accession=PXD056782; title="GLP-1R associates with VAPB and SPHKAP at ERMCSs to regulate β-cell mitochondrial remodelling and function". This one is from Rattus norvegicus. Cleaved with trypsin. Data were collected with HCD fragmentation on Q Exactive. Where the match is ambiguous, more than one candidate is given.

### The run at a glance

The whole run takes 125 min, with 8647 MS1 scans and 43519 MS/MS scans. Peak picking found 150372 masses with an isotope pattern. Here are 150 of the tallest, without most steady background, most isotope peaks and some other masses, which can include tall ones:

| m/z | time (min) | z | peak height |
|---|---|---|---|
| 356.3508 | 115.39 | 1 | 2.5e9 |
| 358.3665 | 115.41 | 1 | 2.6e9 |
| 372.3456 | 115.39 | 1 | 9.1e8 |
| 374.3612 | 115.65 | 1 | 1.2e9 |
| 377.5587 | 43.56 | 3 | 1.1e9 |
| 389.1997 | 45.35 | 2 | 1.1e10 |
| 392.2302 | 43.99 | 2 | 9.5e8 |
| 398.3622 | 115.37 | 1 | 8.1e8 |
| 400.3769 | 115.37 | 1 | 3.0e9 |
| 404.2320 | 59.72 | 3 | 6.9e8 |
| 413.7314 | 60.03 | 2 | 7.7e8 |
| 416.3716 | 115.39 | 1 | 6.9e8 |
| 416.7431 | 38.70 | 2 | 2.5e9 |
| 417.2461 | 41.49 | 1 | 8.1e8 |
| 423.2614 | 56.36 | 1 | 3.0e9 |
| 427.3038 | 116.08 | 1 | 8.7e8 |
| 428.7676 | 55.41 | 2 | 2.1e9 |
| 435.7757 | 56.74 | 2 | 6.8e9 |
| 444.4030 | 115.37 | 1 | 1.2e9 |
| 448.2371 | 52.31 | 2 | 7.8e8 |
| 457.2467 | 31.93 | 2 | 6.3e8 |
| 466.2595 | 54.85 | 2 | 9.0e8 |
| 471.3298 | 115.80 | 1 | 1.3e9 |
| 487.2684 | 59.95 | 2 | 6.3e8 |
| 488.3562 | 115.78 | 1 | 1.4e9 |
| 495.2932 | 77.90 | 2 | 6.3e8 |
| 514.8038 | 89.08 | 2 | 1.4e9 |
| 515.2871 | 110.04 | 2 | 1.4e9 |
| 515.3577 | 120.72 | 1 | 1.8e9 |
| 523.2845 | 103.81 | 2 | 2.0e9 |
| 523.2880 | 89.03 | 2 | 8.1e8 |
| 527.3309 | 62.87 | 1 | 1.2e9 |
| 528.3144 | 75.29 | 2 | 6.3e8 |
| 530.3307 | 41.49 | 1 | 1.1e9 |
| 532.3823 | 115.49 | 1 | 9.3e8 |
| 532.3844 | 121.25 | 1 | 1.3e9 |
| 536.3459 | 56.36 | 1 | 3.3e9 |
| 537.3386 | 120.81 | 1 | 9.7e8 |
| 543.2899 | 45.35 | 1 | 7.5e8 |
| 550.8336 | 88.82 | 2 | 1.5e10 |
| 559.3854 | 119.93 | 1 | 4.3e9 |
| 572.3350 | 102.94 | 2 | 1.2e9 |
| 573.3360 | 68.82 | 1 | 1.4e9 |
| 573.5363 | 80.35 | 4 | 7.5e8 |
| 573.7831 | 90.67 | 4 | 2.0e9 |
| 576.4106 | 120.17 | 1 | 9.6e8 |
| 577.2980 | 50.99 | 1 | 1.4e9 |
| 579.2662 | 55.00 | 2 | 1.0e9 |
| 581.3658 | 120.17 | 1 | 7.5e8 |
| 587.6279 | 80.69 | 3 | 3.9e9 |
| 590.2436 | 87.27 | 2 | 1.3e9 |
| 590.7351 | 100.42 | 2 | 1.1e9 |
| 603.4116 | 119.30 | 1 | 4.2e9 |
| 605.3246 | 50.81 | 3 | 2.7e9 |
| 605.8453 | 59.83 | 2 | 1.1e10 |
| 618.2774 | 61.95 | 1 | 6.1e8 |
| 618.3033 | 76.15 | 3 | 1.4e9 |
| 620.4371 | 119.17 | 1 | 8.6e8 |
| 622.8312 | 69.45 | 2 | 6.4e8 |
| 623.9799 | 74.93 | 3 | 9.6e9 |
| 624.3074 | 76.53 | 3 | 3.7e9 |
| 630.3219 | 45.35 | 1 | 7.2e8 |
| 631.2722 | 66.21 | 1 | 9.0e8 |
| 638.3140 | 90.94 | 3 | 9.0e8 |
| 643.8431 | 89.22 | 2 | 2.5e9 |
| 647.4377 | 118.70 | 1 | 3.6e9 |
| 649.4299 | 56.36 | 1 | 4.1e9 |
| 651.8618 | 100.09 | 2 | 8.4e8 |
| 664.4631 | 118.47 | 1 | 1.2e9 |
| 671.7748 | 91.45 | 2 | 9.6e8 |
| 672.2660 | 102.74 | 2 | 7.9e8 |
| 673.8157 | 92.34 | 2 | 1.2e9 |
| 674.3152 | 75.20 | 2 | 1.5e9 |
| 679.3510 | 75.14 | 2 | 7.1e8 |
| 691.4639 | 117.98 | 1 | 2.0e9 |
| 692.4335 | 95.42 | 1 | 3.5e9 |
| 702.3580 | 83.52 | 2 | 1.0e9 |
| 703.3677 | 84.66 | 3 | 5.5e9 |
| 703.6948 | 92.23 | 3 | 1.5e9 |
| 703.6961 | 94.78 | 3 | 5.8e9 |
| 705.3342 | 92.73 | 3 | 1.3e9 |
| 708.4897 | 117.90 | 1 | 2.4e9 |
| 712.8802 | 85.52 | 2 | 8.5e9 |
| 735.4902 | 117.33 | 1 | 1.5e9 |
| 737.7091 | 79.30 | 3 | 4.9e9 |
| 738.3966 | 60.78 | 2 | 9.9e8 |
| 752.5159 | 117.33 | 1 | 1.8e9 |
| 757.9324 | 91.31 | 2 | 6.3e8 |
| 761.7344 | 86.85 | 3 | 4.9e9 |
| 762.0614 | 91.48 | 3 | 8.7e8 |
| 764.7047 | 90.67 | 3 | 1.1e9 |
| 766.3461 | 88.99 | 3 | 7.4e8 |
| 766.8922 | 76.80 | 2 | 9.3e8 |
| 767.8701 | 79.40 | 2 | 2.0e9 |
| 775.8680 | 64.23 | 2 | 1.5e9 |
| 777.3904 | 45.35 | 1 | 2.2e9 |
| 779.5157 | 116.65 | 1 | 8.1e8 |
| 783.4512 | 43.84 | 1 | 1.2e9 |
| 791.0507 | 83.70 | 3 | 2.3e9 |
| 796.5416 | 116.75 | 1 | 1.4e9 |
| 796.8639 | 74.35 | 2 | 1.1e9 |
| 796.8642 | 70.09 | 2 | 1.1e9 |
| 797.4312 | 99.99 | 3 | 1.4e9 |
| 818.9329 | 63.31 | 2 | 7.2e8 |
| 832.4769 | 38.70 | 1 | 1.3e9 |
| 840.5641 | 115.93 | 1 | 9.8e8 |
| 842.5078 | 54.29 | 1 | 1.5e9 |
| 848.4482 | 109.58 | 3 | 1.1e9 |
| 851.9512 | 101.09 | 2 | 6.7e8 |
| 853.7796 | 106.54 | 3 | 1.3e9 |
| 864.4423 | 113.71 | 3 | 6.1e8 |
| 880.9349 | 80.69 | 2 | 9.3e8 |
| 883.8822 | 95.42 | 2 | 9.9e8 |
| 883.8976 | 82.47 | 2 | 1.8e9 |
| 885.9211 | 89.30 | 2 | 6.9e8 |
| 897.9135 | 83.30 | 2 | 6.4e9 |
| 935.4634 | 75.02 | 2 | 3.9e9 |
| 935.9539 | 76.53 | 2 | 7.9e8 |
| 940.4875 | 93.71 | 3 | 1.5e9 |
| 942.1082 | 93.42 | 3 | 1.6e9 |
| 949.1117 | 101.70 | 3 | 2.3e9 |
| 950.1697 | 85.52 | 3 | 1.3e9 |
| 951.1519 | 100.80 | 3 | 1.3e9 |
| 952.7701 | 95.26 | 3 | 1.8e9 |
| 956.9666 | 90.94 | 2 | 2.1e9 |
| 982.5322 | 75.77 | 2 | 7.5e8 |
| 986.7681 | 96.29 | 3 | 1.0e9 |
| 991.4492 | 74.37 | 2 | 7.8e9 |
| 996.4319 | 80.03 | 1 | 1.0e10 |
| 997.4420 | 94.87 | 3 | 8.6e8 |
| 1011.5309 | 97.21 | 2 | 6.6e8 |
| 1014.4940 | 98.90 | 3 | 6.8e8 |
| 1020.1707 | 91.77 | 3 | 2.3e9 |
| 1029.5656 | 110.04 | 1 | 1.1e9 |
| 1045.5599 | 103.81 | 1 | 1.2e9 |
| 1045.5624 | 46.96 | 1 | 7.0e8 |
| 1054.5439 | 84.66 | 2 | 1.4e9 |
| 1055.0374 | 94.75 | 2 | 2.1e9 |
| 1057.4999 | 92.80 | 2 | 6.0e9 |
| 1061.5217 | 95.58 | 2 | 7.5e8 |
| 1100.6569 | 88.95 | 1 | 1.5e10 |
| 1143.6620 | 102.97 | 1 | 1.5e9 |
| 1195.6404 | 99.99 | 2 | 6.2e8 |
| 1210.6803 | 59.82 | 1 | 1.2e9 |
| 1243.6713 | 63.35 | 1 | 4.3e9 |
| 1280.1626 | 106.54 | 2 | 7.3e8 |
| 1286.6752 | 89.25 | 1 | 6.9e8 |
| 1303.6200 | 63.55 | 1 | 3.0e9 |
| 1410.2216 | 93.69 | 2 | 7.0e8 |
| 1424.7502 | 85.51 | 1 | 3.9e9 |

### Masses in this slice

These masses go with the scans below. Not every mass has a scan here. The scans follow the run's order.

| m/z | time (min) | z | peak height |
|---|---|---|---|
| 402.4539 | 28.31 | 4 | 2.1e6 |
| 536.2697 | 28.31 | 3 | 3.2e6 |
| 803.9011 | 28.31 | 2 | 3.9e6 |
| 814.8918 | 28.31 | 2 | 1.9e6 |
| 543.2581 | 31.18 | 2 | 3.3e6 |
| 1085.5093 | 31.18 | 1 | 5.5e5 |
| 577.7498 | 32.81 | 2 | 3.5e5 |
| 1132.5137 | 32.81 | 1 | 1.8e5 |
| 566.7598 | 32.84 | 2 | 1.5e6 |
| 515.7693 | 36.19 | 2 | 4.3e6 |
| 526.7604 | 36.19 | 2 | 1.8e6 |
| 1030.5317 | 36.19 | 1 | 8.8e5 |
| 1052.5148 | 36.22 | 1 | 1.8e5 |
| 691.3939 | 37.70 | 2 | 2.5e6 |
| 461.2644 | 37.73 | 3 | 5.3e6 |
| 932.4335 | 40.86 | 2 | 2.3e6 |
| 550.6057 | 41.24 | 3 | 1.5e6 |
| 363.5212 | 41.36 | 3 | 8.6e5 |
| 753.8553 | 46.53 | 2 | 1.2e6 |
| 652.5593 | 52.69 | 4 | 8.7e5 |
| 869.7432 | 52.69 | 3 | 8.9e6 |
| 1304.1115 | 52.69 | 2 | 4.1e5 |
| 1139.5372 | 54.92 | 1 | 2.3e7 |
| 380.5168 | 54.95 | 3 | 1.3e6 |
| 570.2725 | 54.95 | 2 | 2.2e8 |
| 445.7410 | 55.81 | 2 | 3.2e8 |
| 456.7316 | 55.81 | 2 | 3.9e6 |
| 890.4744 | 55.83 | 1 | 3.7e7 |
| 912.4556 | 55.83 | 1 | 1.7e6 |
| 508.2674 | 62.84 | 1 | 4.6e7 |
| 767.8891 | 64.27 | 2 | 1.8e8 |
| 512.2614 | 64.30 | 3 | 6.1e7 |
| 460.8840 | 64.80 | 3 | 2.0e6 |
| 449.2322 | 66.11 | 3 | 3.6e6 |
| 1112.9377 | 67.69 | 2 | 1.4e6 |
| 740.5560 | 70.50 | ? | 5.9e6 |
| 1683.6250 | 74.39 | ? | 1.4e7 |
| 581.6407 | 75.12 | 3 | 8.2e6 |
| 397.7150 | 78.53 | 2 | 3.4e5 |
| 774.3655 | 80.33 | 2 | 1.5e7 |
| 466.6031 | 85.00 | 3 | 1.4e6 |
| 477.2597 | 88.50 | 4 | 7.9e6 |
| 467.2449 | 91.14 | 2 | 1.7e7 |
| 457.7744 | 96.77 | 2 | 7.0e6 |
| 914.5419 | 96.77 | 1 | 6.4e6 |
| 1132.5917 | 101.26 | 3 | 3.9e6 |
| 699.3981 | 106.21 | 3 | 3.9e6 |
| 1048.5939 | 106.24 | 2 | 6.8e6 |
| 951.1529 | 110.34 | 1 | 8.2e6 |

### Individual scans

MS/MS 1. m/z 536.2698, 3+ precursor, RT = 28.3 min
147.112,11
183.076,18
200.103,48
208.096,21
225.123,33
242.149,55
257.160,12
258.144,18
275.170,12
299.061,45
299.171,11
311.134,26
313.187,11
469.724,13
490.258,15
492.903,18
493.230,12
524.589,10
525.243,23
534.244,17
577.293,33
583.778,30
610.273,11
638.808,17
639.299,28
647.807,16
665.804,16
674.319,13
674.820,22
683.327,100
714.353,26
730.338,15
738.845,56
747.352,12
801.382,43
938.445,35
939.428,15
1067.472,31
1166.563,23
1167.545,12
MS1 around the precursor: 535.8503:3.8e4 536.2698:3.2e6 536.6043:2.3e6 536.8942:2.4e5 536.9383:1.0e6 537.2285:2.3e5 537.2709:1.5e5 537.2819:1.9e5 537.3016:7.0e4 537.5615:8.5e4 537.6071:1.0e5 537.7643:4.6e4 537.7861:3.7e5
Proposed peptide: LQAQVEHSHSSQQK
Confidence: 0.99
Labelled peaks:
- y(1), 147.112
- int(QA), 200.103
- b(2)-NH3, 225.123
- b(2), 242.149
- y(2)-H2O, 257.160
- y(2)-NH3, 258.144
- y(2), 275.170
- int(AQV), 299.171
- b(3), 313.187
- y(8)²⁺, 469.724
- y(4), 490.258
- y(9)-H2O²⁺, 525.243
- y(9)²⁺, 534.244
- y(5), 577.293
- y(10)²⁺, 583.778
- y(11)-H2O²⁺, 638.808
- y(11)-NH3²⁺, 639.299
- y(11)²⁺, 647.807
- y(12)-H2O²⁺, 674.319
- y(12)-NH3²⁺, 674.820
- y(12)²⁺, 683.327
- y(6), 714.353
- y(13)-NH3²⁺, 738.845
- y(13)²⁺, 747.352
- y(7), 801.382
- y(8), 938.445
- y(9), 1067.472

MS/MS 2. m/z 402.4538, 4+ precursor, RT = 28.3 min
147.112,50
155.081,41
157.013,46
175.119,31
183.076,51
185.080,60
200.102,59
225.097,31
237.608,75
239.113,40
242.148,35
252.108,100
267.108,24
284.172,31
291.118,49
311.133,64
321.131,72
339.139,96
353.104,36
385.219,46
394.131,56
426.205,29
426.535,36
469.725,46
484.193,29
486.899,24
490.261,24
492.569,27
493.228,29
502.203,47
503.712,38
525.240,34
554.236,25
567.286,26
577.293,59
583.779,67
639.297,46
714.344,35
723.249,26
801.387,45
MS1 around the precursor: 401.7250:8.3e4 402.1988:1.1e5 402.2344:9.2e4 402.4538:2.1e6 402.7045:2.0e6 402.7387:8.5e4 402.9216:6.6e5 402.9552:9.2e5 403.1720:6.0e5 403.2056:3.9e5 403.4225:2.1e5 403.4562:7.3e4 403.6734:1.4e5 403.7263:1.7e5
The same neutral mass as scan 1, in a different charge state and at about the same time. Recurring here: scan 1's b(2), y(1), y(4), y(5), y(6), y(7), y(8)²⁺ and y(10)²⁺.
Proposed peptide: LQAQVEHSHSSQQK
Confidence: 0.99
Labelled peaks:
- y(1), 147.112
- b(2), 242.148
- y(3)-H2O, 385.219
- y(8)²⁺, 469.725
- y(4), 490.261
- y(9)-H2O²⁺, 525.240
- y(5), 577.293
- y(10)²⁺, 583.779
- y(11)-NH3²⁺, 639.297
- y(6), 714.344
- y(7), 801.387

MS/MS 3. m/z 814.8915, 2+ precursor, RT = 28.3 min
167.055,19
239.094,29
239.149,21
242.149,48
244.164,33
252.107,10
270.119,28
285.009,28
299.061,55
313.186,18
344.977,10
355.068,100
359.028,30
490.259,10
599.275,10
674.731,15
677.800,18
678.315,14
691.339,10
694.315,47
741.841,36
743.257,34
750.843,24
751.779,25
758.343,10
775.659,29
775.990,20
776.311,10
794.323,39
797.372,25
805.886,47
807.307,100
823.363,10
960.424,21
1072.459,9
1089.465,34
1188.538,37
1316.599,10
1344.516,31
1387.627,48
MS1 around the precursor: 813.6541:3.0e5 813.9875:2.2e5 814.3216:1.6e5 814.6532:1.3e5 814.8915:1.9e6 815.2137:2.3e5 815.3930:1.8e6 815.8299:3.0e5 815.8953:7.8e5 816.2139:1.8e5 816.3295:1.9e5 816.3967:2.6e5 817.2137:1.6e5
Proposed peptide: unassigned

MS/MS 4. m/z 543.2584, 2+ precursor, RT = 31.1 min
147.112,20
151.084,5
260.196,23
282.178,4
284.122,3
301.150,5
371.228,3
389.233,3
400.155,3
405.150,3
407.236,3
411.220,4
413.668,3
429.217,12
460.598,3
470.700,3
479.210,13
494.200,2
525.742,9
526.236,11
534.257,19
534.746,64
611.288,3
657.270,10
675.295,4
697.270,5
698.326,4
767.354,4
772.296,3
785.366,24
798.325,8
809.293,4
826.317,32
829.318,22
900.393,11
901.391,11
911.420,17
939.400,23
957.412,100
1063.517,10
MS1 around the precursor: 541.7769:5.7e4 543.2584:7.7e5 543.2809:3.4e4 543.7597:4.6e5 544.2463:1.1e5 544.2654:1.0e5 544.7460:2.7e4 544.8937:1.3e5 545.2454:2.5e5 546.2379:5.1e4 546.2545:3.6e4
Proposed peptide: KGDSSAEELK with a sodium ion in place of a proton (+21.982 Da); the site is not settled
Confidence: 0.90
Labelled peaks:
- y(1), 147.112
- y(2), 260.196
- b(3)-NH3, 284.122
- b(3), 301.150
- y(3)-H2O, 371.228
- y(3), 389.233
- b(8)-NH3²⁺, 405.150
- y(9)-NH3²⁺, 470.700
- y(9)²⁺, 479.210
- prec-H2O²⁺, 534.257
- prec-NH3²⁺, 534.746
- b(7), 697.270
- y(6), 698.326
- y(7)-H2O, 767.354
- y(7), 785.366
- a(8), 798.325
- b(8)-NH3, 809.293
- b(8), 826.317
- y(8), 900.393
- y(8) isotope, 901.391
- b(9), 939.400
- y(9), 957.412

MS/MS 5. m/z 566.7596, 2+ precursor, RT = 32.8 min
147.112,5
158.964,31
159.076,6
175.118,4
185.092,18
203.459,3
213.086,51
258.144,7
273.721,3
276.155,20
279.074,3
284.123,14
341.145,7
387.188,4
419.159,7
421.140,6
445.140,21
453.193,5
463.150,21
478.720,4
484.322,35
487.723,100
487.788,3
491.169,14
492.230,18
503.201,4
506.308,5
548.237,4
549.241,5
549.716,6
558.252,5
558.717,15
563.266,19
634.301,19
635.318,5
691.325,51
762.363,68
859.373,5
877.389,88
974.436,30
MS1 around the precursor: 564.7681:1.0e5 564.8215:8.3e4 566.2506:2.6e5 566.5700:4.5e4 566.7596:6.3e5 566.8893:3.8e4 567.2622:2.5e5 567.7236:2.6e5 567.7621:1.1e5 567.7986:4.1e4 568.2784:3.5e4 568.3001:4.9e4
Proposed peptide: GTPDAGAASEEK
Confidence: 0.99
Labelled peaks:
- y(1), 147.112
- b(2), 159.076
- int(PD-CO), 185.092
- int(PD), 213.086
- y(2)-H2O, 258.144
- y(2), 276.155
- int(PDA), 284.123
- int(PDAG), 341.145
- y(3)-H2O, 387.188
- y(10)-H2O²⁺, 478.720
- y(10)²⁺, 487.723
- y(4), 492.230
- y(5), 563.266
- y(6), 634.301
- y(7), 691.325
- y(8), 762.363
- y(9)-H2O, 859.373
- y(9), 877.389
- y(10), 974.436

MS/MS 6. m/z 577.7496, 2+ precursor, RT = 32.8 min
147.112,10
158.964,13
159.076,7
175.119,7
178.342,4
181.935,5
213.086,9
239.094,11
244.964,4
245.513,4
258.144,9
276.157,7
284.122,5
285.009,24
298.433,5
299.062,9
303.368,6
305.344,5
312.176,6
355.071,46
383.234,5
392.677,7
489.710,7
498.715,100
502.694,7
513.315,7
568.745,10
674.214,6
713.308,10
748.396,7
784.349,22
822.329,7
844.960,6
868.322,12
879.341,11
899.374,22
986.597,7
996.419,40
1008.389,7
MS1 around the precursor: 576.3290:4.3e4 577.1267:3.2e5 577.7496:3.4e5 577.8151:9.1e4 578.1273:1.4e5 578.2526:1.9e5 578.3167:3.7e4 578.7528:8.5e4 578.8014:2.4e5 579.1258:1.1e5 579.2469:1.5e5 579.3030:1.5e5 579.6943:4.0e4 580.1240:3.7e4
Relative to scan 5, this peptide measures about 21.98 Da heavier. Recurring here: that scan's b(2), y(1) and y(2). Shifted by that mass, divided by the ion's charge: scan 5's y(7) to 713.308, y(8) to 784.349, y(9) to 899.374, y(10) to 996.419, y(10)²⁺ to 498.715.
Proposed peptide: GTPDAGAASEEK with a sodium ion in place of a proton (+21.982 Da) (unlocalised)
Confidence: 0.90
Labelled peaks:
- y(1), 147.112
- b(2), 159.076
- int(PD), 213.086
- y(2)-H2O, 258.144
- y(2), 276.157
- int(PDA), 284.122
- y(8)²⁺, 392.677
- y(10)-H2O²⁺, 489.710
- y(10)²⁺, 498.715
- prec-H2O²⁺, 568.745
- y(7), 713.308
- y(8), 784.349
- b(10), 879.341
- y(9), 899.374
- y(10), 996.419
- b(11), 1008.389

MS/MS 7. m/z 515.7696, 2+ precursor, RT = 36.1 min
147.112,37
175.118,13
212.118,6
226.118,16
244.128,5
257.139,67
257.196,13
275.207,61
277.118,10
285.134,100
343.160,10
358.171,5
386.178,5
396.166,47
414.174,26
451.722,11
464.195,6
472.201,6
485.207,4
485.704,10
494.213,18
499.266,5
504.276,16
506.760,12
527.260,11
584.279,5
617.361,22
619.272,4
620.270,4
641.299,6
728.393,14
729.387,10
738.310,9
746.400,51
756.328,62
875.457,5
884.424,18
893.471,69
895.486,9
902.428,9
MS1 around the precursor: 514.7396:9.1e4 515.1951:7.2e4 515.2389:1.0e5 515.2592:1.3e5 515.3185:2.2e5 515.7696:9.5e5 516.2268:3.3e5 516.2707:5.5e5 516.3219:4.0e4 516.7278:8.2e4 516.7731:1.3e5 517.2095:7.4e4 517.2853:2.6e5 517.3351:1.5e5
Proposed peptide: HFELGGDKK
Confidence: 0.99
Labelled peaks:
- y(1), 147.112
- y(5)-NH3²⁺, 244.128
- a(2), 257.139
- y(2)-H2O, 257.196
- y(2), 275.207
- int(FE), 277.118
- b(2), 285.134
- int(LGGD), 343.160
- int(GGDK), 358.171
- a(3), 386.178
- b(3)-H2O, 396.166
- b(3), 414.174
- a(4), 499.266
- y(5), 504.276
- prec-H2O²⁺, 506.760
- b(4), 527.260
- b(5), 584.279
- y(6), 617.361
- b(6), 641.299
- y(7)-H2O, 728.393
- y(7), 746.400
- b(7), 756.328
- y(8)-H2O, 875.457
- b(8), 884.424
- y(8), 893.471

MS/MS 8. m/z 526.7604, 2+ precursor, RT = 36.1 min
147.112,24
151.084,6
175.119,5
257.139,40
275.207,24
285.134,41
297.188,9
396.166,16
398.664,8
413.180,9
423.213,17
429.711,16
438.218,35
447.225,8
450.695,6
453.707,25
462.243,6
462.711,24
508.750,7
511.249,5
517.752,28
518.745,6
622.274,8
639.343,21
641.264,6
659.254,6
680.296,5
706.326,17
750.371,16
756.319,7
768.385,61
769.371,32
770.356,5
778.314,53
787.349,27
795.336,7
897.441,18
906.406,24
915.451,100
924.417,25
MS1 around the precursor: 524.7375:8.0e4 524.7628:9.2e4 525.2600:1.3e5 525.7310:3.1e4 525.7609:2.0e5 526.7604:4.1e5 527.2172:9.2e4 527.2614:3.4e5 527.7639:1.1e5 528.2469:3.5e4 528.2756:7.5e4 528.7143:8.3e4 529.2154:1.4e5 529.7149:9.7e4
Against scan 7, the neutral mass is about 21.98 Da heavier. Shared peaks include scan 7's b(2), y(1) and y(2). Shifted by that mass: that scan's b(7) to 778.314, b(8) to 906.406, y(6) to 639.343, y(7) to 768.385, y(8) to 915.451.
Proposed peptide: HFELGGDKK + a sodium ion in place of a proton (+21.982 Da) (site open)
Confidence: 0.90
Labelled peaks:
- y(1), 147.112
- a(2), 257.139
- y(2), 275.207
- b(2), 285.134
- b(3)-H2O, 396.166
- int(FELG), 447.225
- b(8)²⁺, 453.707
- prec-H2O²⁺, 517.752
- y(6), 639.343
- y(7)-H2O, 750.371
- y(7), 768.385
- b(7), 778.314
- y(8)-H2O, 897.441
- b(8), 906.406
- y(8), 915.451

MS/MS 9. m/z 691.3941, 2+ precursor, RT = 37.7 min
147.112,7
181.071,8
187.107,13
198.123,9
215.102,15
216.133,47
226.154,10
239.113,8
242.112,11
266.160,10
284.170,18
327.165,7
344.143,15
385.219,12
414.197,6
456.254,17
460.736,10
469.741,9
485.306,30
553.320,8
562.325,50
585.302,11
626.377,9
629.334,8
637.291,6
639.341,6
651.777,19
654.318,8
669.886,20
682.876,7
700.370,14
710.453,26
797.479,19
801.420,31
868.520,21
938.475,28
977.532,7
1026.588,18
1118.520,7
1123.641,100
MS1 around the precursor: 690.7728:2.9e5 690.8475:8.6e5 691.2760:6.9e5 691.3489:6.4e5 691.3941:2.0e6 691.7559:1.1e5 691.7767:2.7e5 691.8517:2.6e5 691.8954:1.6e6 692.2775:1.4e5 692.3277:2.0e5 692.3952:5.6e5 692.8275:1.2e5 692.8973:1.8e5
Proposed peptide: (carb)-SKPSAASPKPGALK
Confidence: 0.85
Labelled peaks:
- y(1), 147.112
- int(KP), 226.154
- b(2)-NH3, 242.112
- int(PSAA), 327.165
- int(PSAAS), 414.197
- y(5), 485.306
- y(12)-H2O²⁺, 553.320
- y(12)²⁺, 562.325
- b(6), 585.302
- y(13)²⁺, 626.377
- b(7)-H2O, 654.318
- prec-NH3²⁺, 682.876
- y(7), 710.453
- y(8), 797.479
- y(9), 868.520
- y(11), 1026.588
- y(12), 1123.641

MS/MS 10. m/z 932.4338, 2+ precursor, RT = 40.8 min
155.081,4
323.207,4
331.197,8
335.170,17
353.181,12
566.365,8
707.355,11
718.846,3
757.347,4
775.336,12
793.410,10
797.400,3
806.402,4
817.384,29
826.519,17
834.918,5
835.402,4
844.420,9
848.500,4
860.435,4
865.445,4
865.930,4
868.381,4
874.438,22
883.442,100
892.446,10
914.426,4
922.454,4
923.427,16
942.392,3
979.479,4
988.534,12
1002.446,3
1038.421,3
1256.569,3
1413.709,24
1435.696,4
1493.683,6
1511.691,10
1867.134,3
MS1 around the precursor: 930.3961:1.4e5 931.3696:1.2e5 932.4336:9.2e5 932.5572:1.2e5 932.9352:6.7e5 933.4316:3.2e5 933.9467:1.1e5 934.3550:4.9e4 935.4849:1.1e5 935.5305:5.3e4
Proposed peptide: PGPTPSATNVGSSGRS(ph)PSK
Confidence: 0.65
Also possible: PGPTPSATNVGSS(ph)GRSPSK (0.15); PGPTPSATNVGS(ph)SGRSPSK (0.05)
Labelled peaks (top candidate):
- b(2), 155.081
- y(3), 331.197
- b(4)-H2O, 335.170
- b(4), 353.181
- y(15)-H3PO4²⁺, 707.355
- y(17)-H3PO4²⁺, 806.402
- y(18)-H3PO4²⁺, 834.918
- y(9)-H3PO4, 844.420
- prec-H3PO4²⁺, 883.442
- b(10), 922.454
- prec-H2O²⁺, 923.427
- y(9), 942.392
- b(11), 979.479
- y(12), 1256.569
- y(15)-H3PO4, 1413.709
- b(16)-H3PO4, 1435.696
- y(15)-H2O, 1493.683
- y(15), 1511.691

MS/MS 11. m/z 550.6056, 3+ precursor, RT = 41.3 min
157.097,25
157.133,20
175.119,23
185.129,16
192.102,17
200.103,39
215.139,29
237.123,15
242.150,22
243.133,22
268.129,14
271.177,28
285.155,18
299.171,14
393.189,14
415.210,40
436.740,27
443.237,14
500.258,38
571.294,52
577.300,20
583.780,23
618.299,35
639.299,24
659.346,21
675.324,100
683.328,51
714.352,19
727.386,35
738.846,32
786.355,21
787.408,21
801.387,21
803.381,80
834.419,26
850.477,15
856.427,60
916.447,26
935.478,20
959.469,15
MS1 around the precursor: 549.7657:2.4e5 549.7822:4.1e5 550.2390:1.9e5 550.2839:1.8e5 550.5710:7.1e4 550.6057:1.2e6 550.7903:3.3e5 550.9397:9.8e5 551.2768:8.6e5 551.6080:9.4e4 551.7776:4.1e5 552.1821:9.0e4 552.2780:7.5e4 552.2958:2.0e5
Proposed peptide: (carb)-LQAQVEHSHSSQQK
Confidence: 0.25
Labelled peaks:
- b(1), 157.097
- y(4)-NH3²⁺, 237.123
- b(2)-NH3, 268.129
- b(2), 285.155
- int(AQV), 299.171
- y(10)²⁺, 583.780
- y(11)-NH3²⁺, 639.299
- y(12)²⁺, 683.328
- y(6), 714.352
- y(13)-NH3²⁺, 738.846
- y(7), 801.387

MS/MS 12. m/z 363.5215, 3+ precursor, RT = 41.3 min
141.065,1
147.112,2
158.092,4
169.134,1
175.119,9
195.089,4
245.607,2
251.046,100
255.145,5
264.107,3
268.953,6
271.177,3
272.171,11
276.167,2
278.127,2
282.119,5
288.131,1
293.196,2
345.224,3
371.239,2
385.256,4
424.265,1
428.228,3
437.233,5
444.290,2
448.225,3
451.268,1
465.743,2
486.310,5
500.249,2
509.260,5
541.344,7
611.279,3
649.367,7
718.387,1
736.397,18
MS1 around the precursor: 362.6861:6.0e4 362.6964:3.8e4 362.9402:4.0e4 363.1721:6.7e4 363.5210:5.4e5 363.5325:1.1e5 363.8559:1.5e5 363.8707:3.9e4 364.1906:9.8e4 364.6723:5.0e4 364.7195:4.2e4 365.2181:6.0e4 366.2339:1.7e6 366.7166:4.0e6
Proposed peptide: ASGHSYTLPR
Confidence: 0.99
Labelled peaks:
- b(2)-H2O, 141.065
- y(1)-NH3, 158.092
- y(1), 175.119
- y(2)-NH3, 255.145
- int(SGH-H2O), 264.107
- y(2), 272.171
- int(SGH), 282.119
- y(3), 385.256
- y(7)-H2O²⁺, 428.228
- y(7)²⁺, 437.233
- y(8)²⁺, 465.743
- y(9)-H2O²⁺, 500.249
- y(9)²⁺, 509.260
- y(5), 649.367
- y(6)-H2O, 718.387
- y(6), 736.397

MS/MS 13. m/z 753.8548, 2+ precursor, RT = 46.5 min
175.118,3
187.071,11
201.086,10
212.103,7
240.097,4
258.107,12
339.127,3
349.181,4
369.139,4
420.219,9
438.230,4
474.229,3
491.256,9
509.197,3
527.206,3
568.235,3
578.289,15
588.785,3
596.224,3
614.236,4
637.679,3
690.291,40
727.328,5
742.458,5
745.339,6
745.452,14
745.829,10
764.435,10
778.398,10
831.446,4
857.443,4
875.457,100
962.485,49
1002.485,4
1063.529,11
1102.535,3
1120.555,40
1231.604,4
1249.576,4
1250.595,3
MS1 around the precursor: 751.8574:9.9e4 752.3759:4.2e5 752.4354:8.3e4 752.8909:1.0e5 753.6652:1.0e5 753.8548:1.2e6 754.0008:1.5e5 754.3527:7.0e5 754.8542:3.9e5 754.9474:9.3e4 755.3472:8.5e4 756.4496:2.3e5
Proposed peptide: EGAEGTSPSLSAASSR
Confidence: 0.99
Labelled peaks:
- y(1), 175.118
- b(2), 187.071
- int(AE), 201.086
- b(3)-H2O, 240.097
- b(3), 258.107
- y(3), 349.181
- b(4)-H2O, 369.139
- y(4), 420.219
- y(9)²⁺, 438.230
- y(5)-NH3, 474.229
- y(5), 491.256
- b(6)-H2O, 527.206
- y(6), 578.289
- b(7)-H2O, 614.236
- prec-NH3²⁺, 745.339
- y(8), 778.398
- y(9)-H2O, 857.443
- y(9), 875.457
- y(10), 962.485
- y(11), 1063.529
- y(12)-H2O, 1102.535
- y(12), 1120.555

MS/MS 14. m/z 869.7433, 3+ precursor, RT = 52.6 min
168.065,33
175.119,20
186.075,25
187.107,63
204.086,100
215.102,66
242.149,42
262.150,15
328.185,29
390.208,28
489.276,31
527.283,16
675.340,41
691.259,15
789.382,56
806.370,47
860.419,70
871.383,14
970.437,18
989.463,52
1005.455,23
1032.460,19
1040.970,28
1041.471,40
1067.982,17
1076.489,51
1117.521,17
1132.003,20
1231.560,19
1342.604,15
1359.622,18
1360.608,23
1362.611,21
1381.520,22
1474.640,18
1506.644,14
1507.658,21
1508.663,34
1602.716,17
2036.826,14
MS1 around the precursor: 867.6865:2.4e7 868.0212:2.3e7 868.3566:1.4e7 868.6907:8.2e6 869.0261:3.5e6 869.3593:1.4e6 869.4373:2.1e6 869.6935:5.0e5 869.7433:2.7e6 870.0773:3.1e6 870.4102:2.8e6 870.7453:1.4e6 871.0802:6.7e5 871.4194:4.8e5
Proposed peptide: DVLQAAAAQHQDQNQEANGEVQSR
Confidence: 0.99
Labelled peaks:
- y(1), 175.119
- a(2), 187.107
- b(2), 215.102
- int(LQ), 242.149
- y(2), 262.150
- b(3), 328.185
- y(3), 390.208
- y(4), 489.276
- b(5), 527.283
- y(6), 675.340
- y(7), 789.382
- y(8), 860.419
- y(9), 989.463
- y(18)²⁺, 1005.455
- y(19)-NH3²⁺, 1032.460
- y(19)²⁺, 1040.970
- y(19)²⁺ isotope, 1041.471
- y(20)-NH3²⁺, 1067.982
- y(20)²⁺, 1076.489
- y(10), 1117.521
- y(21)-NH3²⁺, 1132.003
- y(11), 1231.560
- y(12)-NH3, 1342.604
- y(12), 1359.622
- y(13), 1474.640
- y(14), 1602.716

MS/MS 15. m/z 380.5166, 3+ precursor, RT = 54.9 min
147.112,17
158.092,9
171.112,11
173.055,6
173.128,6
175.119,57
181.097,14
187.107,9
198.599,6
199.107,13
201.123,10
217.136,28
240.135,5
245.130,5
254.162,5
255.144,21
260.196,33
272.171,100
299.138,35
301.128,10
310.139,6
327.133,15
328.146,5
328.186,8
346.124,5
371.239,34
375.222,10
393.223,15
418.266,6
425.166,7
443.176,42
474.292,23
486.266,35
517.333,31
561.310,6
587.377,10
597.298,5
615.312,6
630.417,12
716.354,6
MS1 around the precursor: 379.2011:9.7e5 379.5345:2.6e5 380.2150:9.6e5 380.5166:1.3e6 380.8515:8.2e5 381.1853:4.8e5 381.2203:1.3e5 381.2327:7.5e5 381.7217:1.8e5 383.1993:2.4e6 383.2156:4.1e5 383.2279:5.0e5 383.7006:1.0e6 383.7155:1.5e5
Proposed peptide: YYPTEDVPR
Confidence: 0.99
Labelled peaks:
- y(1)-NH3, 158.092
- int(PT-CO), 171.112
- y(1), 175.119
- int(PT-H2O), 181.097
- int(PT), 199.107
- y(2)-H2O, 254.162
- y(2)-NH3, 255.144
- y(2), 272.171
- a(2), 299.138
- b(2), 327.133
- int(TED), 346.124
- y(3), 371.239
- int(PTED), 443.176
- y(4), 486.266
- y(5)-H2O, 597.298
- y(5), 615.312
- y(6), 716.354

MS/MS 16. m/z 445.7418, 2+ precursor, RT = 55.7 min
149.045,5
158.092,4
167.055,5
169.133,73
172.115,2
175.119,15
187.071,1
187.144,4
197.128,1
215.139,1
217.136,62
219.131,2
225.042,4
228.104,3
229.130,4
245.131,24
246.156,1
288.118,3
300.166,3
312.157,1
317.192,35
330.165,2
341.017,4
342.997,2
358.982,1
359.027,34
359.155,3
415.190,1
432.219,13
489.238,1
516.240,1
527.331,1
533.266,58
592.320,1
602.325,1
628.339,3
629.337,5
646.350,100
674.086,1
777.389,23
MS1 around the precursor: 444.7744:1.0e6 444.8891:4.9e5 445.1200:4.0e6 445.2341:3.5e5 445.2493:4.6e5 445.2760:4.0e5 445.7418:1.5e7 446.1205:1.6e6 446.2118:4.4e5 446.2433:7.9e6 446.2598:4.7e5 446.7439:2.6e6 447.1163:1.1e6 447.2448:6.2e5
Proposed peptide: LMITDAAR
Confidence: 0.99
Labelled peaks:
- y(1)-NH3, 158.092
- y(1), 175.119
- int(DA), 187.071
- int(IT-CO), 187.144
- int(IT-H2O), 197.128
- int(IT), 215.139
- a(2), 217.136
- y(2)-NH3, 229.130
- b(2), 245.131
- y(2), 246.156
- int(TDA), 288.118
- y(3)-NH3, 300.166
- int(ITD-H2O), 312.157
- y(3), 317.192
- int(ITD), 330.165
- int(TDAA), 359.155
- y(4)-NH3, 415.190
- y(4), 432.219
- y(5)-NH3, 516.240
- y(5), 533.266
- y(6)-H2O, 628.339
- y(6), 646.350
- y(7), 777.389

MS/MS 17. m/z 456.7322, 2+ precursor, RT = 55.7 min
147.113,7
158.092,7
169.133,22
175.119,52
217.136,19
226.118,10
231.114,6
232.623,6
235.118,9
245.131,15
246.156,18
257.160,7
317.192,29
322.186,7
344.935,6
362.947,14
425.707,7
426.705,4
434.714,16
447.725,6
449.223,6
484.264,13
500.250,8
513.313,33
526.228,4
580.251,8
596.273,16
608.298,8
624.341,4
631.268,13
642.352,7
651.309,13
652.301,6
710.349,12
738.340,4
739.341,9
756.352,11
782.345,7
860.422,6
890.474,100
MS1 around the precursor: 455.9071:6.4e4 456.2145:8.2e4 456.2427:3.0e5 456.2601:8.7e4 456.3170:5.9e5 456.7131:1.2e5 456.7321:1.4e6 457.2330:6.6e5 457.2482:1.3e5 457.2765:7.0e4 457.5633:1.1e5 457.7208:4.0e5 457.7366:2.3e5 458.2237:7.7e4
Against scan 16, this peptide measures about 21.98 Da heavier. Shared peaks include scan 16's b(2), y(1), y(2) and y(3).
Proposed peptide: LMITDAAR, carrying a sodium ion in place of a proton (+21.982 Da) at an undetermined site
Confidence: 0.90
Labelled peaks:
- y(1)-NH3, 158.092
- y(1), 175.119
- a(2), 217.136
- b(2), 245.131
- y(2), 246.156
- y(3), 317.192
- prec-H2O²⁺, 447.725
- b(5), 596.273
- y(6)-NH3, 651.309
- a(7), 710.349
- b(7), 738.340
- y(7)-NH3, 782.345

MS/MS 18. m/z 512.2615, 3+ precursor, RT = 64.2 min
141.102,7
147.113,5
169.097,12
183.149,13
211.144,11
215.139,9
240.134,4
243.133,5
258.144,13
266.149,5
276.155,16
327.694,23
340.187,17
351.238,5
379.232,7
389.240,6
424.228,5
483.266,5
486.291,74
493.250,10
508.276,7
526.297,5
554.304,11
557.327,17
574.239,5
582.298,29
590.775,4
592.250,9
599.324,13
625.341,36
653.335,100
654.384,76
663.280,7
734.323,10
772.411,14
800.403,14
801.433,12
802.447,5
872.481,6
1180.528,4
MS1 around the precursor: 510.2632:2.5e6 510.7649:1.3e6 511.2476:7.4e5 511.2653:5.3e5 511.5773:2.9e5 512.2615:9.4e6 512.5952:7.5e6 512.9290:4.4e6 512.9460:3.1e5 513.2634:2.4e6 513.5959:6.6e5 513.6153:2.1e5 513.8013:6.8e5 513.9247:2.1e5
Proposed peptide: C(diox)RVNSAAFPAPIEK
Confidence: 0.85
Labelled peaks:
- int(PA-CO), 141.102
- y(1), 147.113
- int(PA), 169.097
- int(PI-CO), 183.149
- int(PI), 211.144
- int(IE-CO), 215.139
- int(IE), 243.133
- y(2)-H2O, 258.144
- int(PAP), 266.149
- y(2), 276.155
- y(6)²⁺, 327.694
- int(PIE), 340.187
- int(PAPI), 379.232
- y(3), 389.240
- y(4), 486.291
- int(PAPIE), 508.276
- y(5), 557.327
- b(5)-H2O, 574.239
- b(5), 592.250
- y(6), 654.384
- b(6), 663.280
- b(7), 734.323
- y(8), 872.481

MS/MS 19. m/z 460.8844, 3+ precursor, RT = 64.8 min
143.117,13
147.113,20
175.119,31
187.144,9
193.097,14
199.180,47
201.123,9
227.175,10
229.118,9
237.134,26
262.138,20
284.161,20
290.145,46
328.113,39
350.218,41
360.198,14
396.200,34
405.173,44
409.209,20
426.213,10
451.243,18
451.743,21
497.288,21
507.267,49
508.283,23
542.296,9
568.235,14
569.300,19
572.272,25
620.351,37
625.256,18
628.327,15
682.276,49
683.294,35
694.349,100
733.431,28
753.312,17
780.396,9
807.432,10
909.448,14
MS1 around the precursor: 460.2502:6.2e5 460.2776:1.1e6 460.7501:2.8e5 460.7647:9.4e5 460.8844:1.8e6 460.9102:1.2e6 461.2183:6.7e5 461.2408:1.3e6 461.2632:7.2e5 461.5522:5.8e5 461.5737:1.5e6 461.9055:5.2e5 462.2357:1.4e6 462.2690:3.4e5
Proposed peptide: VHLFMAGGYDDR
Confidence: 0.99
Labelled peaks:
- y(1), 175.119
- b(2), 237.134
- y(2), 290.145
- b(3), 350.218
- y(3), 405.173
- b(4), 497.288
- y(4), 568.235
- y(5), 625.256
- b(5), 628.327
- y(6), 682.276
- y(7), 753.312

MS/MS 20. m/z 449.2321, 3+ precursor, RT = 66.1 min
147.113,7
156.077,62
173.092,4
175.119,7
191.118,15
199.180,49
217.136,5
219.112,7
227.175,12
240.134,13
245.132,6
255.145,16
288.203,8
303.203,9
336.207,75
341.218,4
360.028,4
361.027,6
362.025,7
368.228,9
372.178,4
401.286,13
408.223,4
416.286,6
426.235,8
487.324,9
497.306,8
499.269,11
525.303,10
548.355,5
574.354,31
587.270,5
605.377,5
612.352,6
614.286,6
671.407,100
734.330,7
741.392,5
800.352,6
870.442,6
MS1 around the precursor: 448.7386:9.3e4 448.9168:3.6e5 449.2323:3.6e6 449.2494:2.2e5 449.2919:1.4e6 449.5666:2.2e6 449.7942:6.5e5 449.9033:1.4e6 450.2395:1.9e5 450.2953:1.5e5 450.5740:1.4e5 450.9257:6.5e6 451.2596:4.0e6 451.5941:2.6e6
Proposed peptide: FAEKEELMLVH
Confidence: 0.99
Labelled peaks:
- y(1), 156.077
- a(2), 191.118
- b(2), 219.112
- y(2), 255.145
- y(3), 368.228
- int(EEL), 372.178
- y(4), 499.269
- y(5), 612.352
- b(6), 734.330
- y(6), 741.392
- y(7), 870.442

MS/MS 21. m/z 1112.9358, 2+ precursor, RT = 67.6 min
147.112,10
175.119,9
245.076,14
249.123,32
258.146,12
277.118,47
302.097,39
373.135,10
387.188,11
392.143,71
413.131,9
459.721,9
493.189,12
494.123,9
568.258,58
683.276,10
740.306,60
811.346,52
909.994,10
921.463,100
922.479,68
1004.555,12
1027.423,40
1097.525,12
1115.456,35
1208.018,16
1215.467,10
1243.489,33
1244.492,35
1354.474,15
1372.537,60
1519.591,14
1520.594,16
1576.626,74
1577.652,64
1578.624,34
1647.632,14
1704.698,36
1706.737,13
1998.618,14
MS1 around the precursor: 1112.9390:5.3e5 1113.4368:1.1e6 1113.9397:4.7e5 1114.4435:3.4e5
Proposed peptide: FEDEGAGFEESSEAGDYEEK
Confidence: 0.99
Labelled peaks:
- y(1), 147.112
- int(ED), 245.076
- a(2), 249.123
- y(2)-H2O, 258.146
- b(2), 277.118
- int(DEG), 302.097
- int(DEGA), 373.135
- y(3)-H2O, 387.188
- b(3), 392.143
- int(FEES), 493.189
- y(4), 568.258
- y(5), 683.276
- y(6), 740.306
- y(7), 811.346
- y(9), 1027.423
- y(11), 1243.489
- y(11) isotope, 1244.492
- y(12), 1372.537
- y(13), 1519.591
- y(13) isotope, 1520.594
- y(14), 1576.626
- y(16), 1704.698

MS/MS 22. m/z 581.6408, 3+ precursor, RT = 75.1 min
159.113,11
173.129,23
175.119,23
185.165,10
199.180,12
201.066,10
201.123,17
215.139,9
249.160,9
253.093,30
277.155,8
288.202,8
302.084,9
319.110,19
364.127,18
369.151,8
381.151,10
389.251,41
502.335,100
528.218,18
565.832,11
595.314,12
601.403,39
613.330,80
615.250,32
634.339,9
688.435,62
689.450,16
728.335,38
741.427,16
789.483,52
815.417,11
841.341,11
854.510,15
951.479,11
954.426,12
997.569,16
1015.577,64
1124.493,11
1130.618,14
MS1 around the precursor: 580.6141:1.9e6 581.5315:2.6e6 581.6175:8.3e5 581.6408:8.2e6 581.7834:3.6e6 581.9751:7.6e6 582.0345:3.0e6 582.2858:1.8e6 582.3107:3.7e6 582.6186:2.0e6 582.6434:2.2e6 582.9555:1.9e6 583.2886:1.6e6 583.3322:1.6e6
Proposed peptide: LSFQHDPETSVLTLR
Confidence: 0.99
Labelled peaks:
- a(2), 173.129
- y(1), 175.119
- b(2), 201.123
- int(LT), 215.139
- int(HD), 253.093
- y(2), 288.202
- int(QHD), 381.151
- y(3), 389.251
- y(4), 502.335
- int(FQHD), 528.218
- y(5), 601.403
- y(11)²⁺, 634.339
- y(6), 688.435
- b(6), 728.335
- y(7), 789.483
- y(14)²⁺, 815.417
- b(8), 954.426
- y(9)-H2O, 997.569
- y(9), 1015.577
- b(10)-H2O, 1124.493

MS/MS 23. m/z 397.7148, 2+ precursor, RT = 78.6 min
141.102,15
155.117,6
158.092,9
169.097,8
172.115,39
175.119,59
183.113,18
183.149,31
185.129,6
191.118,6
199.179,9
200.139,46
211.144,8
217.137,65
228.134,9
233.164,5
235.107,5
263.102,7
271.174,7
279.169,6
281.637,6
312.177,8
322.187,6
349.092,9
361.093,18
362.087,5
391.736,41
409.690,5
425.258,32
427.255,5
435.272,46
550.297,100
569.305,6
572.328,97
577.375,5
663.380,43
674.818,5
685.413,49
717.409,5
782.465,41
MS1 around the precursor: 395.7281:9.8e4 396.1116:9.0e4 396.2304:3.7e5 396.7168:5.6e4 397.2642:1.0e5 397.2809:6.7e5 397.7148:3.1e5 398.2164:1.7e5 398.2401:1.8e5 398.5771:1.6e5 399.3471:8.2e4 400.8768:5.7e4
Proposed peptide: no reliable match

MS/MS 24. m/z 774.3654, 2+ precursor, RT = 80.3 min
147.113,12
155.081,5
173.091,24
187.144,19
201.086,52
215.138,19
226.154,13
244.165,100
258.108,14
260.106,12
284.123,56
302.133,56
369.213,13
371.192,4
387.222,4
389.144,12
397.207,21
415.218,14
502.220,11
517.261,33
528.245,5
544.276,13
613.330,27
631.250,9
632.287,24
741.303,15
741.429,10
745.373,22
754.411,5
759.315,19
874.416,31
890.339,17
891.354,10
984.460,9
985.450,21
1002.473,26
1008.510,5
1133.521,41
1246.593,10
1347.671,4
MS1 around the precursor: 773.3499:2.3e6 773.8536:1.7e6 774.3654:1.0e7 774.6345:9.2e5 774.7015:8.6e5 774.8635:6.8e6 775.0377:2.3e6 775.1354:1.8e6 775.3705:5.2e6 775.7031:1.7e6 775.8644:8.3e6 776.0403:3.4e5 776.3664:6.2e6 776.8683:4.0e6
Proposed peptide: AETLMQELDGTDPK
Confidence: 0.99
Labelled peaks:
- y(1), 147.113
- a(2), 173.091
- int(TL-CO), 187.144
- b(2), 201.086
- int(TL), 215.138
- y(2)-H2O, 226.154
- y(2), 244.165
- int(QE), 258.108
- int(MQ), 260.106
- b(3)-H2O, 284.123
- b(3), 302.133
- int(QEL), 371.192
- a(4), 387.222
- b(4)-H2O, 397.207
- b(4), 415.218
- y(5), 517.261
- b(5)-H2O, 528.245
- y(6), 632.287
- y(7), 745.373
- y(8), 874.416
- y(9)-H2O, 984.460
- y(9)-NH3, 985.450
- y(9), 1002.473
- y(10), 1133.521
- y(11), 1246.593

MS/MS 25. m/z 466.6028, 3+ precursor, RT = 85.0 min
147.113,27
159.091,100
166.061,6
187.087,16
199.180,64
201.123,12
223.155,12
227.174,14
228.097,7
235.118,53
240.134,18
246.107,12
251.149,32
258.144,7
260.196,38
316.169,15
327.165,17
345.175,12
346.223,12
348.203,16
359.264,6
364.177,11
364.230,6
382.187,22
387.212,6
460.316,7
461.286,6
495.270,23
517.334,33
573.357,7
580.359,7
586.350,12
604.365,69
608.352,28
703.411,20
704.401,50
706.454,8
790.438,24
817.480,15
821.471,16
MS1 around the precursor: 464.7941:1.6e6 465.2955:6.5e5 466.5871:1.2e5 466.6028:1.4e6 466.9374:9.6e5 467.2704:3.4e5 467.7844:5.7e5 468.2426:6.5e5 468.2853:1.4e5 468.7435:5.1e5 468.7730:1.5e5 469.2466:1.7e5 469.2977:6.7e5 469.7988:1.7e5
Proposed peptide: FPHLLWSGTVLK
Confidence: 0.99
Labelled peaks:
- y(1), 147.113
- imm(W), 159.091
- int(LL-CO), 199.180
- int(TV), 201.123
- int(HL-CO), 223.155
- int(LL), 227.174
- int(SGT-H2O), 228.097
- int(PH), 235.118
- int(GTV-H2O), 240.134
- int(SGT), 246.107
- int(HL), 251.149
- int(GTV), 258.144
- y(2), 260.196
- int(SGTV), 345.175
- int(PHL), 348.203
- y(3), 359.264
- b(3)-H2O, 364.177
- b(3), 382.187
- y(7)-NH3²⁺, 387.212
- y(4), 460.316
- int(PHLL), 461.286
- b(4), 495.270
- y(5), 517.334
- a(5), 580.359
- y(6)-H2O, 586.350
- y(6), 604.365
- b(5), 608.352
- y(7), 790.438

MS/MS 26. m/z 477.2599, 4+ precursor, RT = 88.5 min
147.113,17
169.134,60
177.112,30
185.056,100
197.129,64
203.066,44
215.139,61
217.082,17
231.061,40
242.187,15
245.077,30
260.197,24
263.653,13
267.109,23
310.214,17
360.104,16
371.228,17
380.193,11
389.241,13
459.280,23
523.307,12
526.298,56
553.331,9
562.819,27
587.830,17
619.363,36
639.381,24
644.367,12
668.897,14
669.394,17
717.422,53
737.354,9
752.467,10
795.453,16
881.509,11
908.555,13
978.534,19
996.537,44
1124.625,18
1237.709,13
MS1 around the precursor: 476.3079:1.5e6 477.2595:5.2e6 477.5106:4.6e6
Proposed peptide: DDEIPVLKDELIHELK
Confidence: 0.99
Labelled peaks:
- y(1), 147.113
- int(PV-CO), 169.134
- int(PV), 197.129
- a(2), 203.066
- int(DE-CO), 217.082
- b(2), 231.061
- y(2)-H2O, 242.187
- int(DE), 245.077
- y(2), 260.197
- y(4)²⁺, 263.653
- int(HE), 267.109
- int(IPV), 310.214
- b(3), 360.104
- y(3)-H2O, 371.228
- int(IHE), 380.193
- y(3), 389.241
- y(4), 526.298
- int(PVLKD), 553.331
- y(9)²⁺, 562.819
- y(10)²⁺, 619.363
- y(5), 639.381
- y(11)²⁺, 668.897
- y(11)²⁺ isotope, 669.394
- y(12)²⁺, 717.422
- y(6), 752.467
- y(7), 881.509
- y(8)-H2O, 978.534
- y(8), 996.537
- y(9), 1124.625
- y(10), 1237.709

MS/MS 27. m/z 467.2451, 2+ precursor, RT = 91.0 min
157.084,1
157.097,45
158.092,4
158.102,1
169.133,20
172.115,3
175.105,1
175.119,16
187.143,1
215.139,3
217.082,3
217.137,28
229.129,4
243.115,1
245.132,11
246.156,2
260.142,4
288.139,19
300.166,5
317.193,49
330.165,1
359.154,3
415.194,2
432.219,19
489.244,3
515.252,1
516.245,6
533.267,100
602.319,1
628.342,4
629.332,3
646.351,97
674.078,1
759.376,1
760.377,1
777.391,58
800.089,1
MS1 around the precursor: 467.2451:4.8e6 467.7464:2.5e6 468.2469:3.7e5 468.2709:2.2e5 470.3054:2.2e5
Compared with scan 16, the neutral mass is about 43.01 Da heavier. Recurring here: scan 16's y(1), y(2), y(3), y(4), y(5), y(6) and y(7). Shifted by that mass: scan 16's b(2) to 288.139.
Proposed peptide: (carb)-LMITDAAR
Confidence: 0.90
Labelled peaks:
- b(1), 157.097
- y(1)-NH3, 158.092
- b(1) isotope, 158.102
- y(1), 175.119
- int(IT-CO), 187.143
- int(IT), 215.139
- int(TD), 217.082
- int(MI-CO), 217.137
- y(2)-NH3, 229.129
- int(MI), 245.132
- y(2), 246.156
- a(2), 260.142
- b(2), 288.139
- y(3)-NH3, 300.166
- y(3), 317.193
- int(ITD), 330.165
- int(TDAA), 359.154
- y(4)-NH3, 415.194
- y(4), 432.219
- y(5)-H2O, 515.252
- y(5)-NH3, 516.245
- y(5), 533.267
- y(6)-H2O, 628.342
- y(6), 646.351
- b(7), 759.376
- y(7), 777.391

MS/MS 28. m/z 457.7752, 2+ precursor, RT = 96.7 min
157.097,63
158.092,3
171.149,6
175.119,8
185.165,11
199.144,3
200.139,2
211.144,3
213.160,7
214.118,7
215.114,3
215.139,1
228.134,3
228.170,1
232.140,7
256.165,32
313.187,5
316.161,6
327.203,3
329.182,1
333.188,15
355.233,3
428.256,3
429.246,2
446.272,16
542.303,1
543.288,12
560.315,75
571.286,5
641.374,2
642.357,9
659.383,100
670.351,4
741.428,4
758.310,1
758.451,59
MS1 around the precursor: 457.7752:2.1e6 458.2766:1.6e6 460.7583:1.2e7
Proposed peptide: (carb)-IVVNLTGR
Confidence: 0.90
Labelled peaks:
- b(1), 157.097
- y(1)-NH3, 158.092
- int(VV-CO), 171.149
- y(1), 175.119
- int(VV), 199.144
- int(NL-CO), 200.139
- int(VN), 214.118
- y(2)-NH3, 215.114
- int(LT), 215.139
- int(NL), 228.134
- a(2), 228.170
- y(2), 232.140
- b(2), 256.165
- int(VVN), 313.187
- y(3)-NH3, 316.161
- int(VNL), 327.203
- int(NLT), 329.182
- y(3), 333.188
- b(3), 355.233
- y(4)-NH3, 429.246
- y(4), 446.272
- y(5)-H2O, 542.303
- y(5)-NH3, 543.288
- y(5), 560.315
- y(6)-H2O, 641.374
- y(6)-NH3, 642.357
- y(6), 659.383
- y(7)-NH3, 741.428
- y(7), 758.451

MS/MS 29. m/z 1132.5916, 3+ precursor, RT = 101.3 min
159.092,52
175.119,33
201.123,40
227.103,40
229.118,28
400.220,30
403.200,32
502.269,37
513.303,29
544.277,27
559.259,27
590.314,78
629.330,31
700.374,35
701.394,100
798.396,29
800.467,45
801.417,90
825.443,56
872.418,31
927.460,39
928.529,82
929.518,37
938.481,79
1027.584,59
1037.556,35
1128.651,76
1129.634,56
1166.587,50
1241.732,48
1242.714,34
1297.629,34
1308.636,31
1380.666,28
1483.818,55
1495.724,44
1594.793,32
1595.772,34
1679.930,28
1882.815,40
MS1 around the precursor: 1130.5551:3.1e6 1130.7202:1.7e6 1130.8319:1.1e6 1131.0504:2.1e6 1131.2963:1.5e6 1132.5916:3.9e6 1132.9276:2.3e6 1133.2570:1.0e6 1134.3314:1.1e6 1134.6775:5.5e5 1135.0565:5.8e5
Proposed peptide: VLSGGVPTDVLMGSASEDPVGGGALTVQVGEVAAVR via the M+1 peak
Confidence: 0.90
Labelled peaks:
- y(1), 175.119
- b(6), 513.303
- y(7), 701.394
- y(8), 800.467
- y(9), 928.529
- y(10), 1027.584
- y(11), 1128.651
- y(12), 1241.732
- y(16), 1483.818
- y(18), 1679.930

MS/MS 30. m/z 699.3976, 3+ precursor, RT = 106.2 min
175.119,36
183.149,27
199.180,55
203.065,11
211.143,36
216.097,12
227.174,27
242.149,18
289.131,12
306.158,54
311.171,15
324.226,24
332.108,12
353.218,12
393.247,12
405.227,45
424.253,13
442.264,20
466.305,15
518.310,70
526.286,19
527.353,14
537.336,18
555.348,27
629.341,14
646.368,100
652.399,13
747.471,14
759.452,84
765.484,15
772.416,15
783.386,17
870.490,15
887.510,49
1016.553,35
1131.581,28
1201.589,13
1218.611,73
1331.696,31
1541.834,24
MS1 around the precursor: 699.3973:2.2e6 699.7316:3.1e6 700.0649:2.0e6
Proposed peptide: LLGASLPLLSDEQLQLVMR
Confidence: 0.99
Labelled peaks:
- y(1), 175.119
- int(LP-CO), 183.149
- a(2), 199.180
- int(SD), 203.065
- int(LP), 211.143
- int(GAS), 216.097
- b(2), 227.174
- int(QL), 242.149
- y(2)-NH3, 289.131
- y(2), 306.158
- int(LPL), 324.226
- int(SDE), 332.108
- y(3), 405.227
- b(5)-H2O, 424.253
- b(5), 442.264
- y(4), 518.310
- int(PLLSD), 526.286
- a(6), 527.353
- b(6)-H2O, 537.336
- b(6), 555.348
- y(5)-NH3, 629.341
- y(5), 646.368
- b(7), 652.399
- b(8)-H2O, 747.471
- y(6), 759.452
- b(8), 765.484
- y(7)-NH3, 870.490
- y(7), 887.510
- y(8), 1016.553
- y(9), 1131.581
- y(10)-NH3, 1201.589
- y(10), 1218.611
- y(11), 1331.696
- y(13), 1541.834

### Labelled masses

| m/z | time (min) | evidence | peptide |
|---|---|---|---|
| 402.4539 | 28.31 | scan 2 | LQAQVEHSHSSQQK |
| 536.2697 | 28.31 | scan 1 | LQAQVEHSHSSQQK |
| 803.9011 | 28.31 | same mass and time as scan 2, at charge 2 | LQAQVEHSHSSQQK |
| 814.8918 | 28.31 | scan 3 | unlabelled |
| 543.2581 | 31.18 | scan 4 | KGDSSAEELK plus a sodium ion in place of a proton (+21.982 Da), site not determined |
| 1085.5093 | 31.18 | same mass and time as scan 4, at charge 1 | KGDSSAEELK + a sodium ion in place of a proton (+21.982 Da) (site open) |
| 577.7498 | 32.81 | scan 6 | GTPDAGAASEEK and a sodium ion in place of a proton (+21.982 Da), position not fixed by the fragments |
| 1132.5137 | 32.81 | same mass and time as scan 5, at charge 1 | GTPDAGAASEEK |
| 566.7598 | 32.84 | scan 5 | GTPDAGAASEEK |
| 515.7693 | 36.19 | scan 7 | HFELGGDKK |
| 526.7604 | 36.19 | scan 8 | HFELGGDKK + a sodium ion in place of a proton (+21.982 Da) (site open) |
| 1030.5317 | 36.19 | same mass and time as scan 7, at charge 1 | HFELGGDKK |
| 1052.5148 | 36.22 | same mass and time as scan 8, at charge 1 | HFELGGDKK plus a sodium ion in place of a proton (+21.982 Da), site not determined |
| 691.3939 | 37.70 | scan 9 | (carb)-SKPSAASPKPGALK |
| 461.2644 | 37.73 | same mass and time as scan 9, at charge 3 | (carb)-SKPSAASPKPGALK |
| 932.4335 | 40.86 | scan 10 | PGPTPSATNVGSSGRS(ph)PSK (site uncertain) |
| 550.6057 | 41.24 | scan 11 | (carb)-LQAQVEHSHSSQQK (only a guess) |
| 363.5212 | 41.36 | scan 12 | ASGHSYTLPR |
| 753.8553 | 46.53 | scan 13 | EGAEGTSPSLSAASSR |
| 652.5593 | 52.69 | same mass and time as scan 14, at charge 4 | DVLQAAAAQHQDQNQEANGEVQSR |
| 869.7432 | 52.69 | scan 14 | DVLQAAAAQHQDQNQEANGEVQSR |
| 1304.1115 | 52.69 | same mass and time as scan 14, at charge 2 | DVLQAAAAQHQDQNQEANGEVQSR |
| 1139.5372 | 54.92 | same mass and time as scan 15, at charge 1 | YYPTEDVPR |
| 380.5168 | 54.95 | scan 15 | YYPTEDVPR |
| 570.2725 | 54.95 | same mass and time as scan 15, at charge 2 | YYPTEDVPR |
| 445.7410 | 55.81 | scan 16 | LMITDAAR |
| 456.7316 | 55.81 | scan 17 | LMITDAAR with a sodium ion in place of a proton (+21.982 Da); the site is not settled |
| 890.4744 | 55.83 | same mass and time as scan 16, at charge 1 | LMITDAAR |
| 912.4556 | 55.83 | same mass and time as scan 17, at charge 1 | LMITDAAR plus a sodium ion in place of a proton (+21.982 Da), site not determined |
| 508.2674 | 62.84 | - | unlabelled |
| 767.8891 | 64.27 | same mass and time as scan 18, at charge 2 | C(diox)RVNSAAFPAPIEK |
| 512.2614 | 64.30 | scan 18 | C(diox)RVNSAAFPAPIEK |
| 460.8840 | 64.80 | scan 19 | VHLFMAGGYDDR |
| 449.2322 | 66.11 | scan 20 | FAEKEELMLVH |
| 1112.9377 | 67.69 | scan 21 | FEDEGAGFEESSEAGDYEEK |
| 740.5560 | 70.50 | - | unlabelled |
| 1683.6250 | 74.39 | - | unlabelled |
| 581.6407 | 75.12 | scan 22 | LSFQHDPETSVLTLR |
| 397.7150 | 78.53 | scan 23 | unlabelled |
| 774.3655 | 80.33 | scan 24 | AETLMQELDGTDPK |
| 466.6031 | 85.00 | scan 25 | FPHLLWSGTVLK |
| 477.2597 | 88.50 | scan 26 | DDEIPVLKDELIHELK |
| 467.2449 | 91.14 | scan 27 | (carb)-LMITDAAR |
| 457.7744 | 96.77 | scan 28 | (carb)-IVVNLTGR |
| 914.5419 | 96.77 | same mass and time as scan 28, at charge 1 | (carb)-IVVNLTGR |
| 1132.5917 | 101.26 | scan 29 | VLSGGVPTDVLMGSASEDPVGGGALTVQVGEVAAVR via the M+1 peak |
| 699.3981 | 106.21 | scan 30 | LLGASLPLLSDEQLQLVMR |
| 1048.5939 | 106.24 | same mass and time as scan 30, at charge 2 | LLGASLPLLSDEQLQLVMR |
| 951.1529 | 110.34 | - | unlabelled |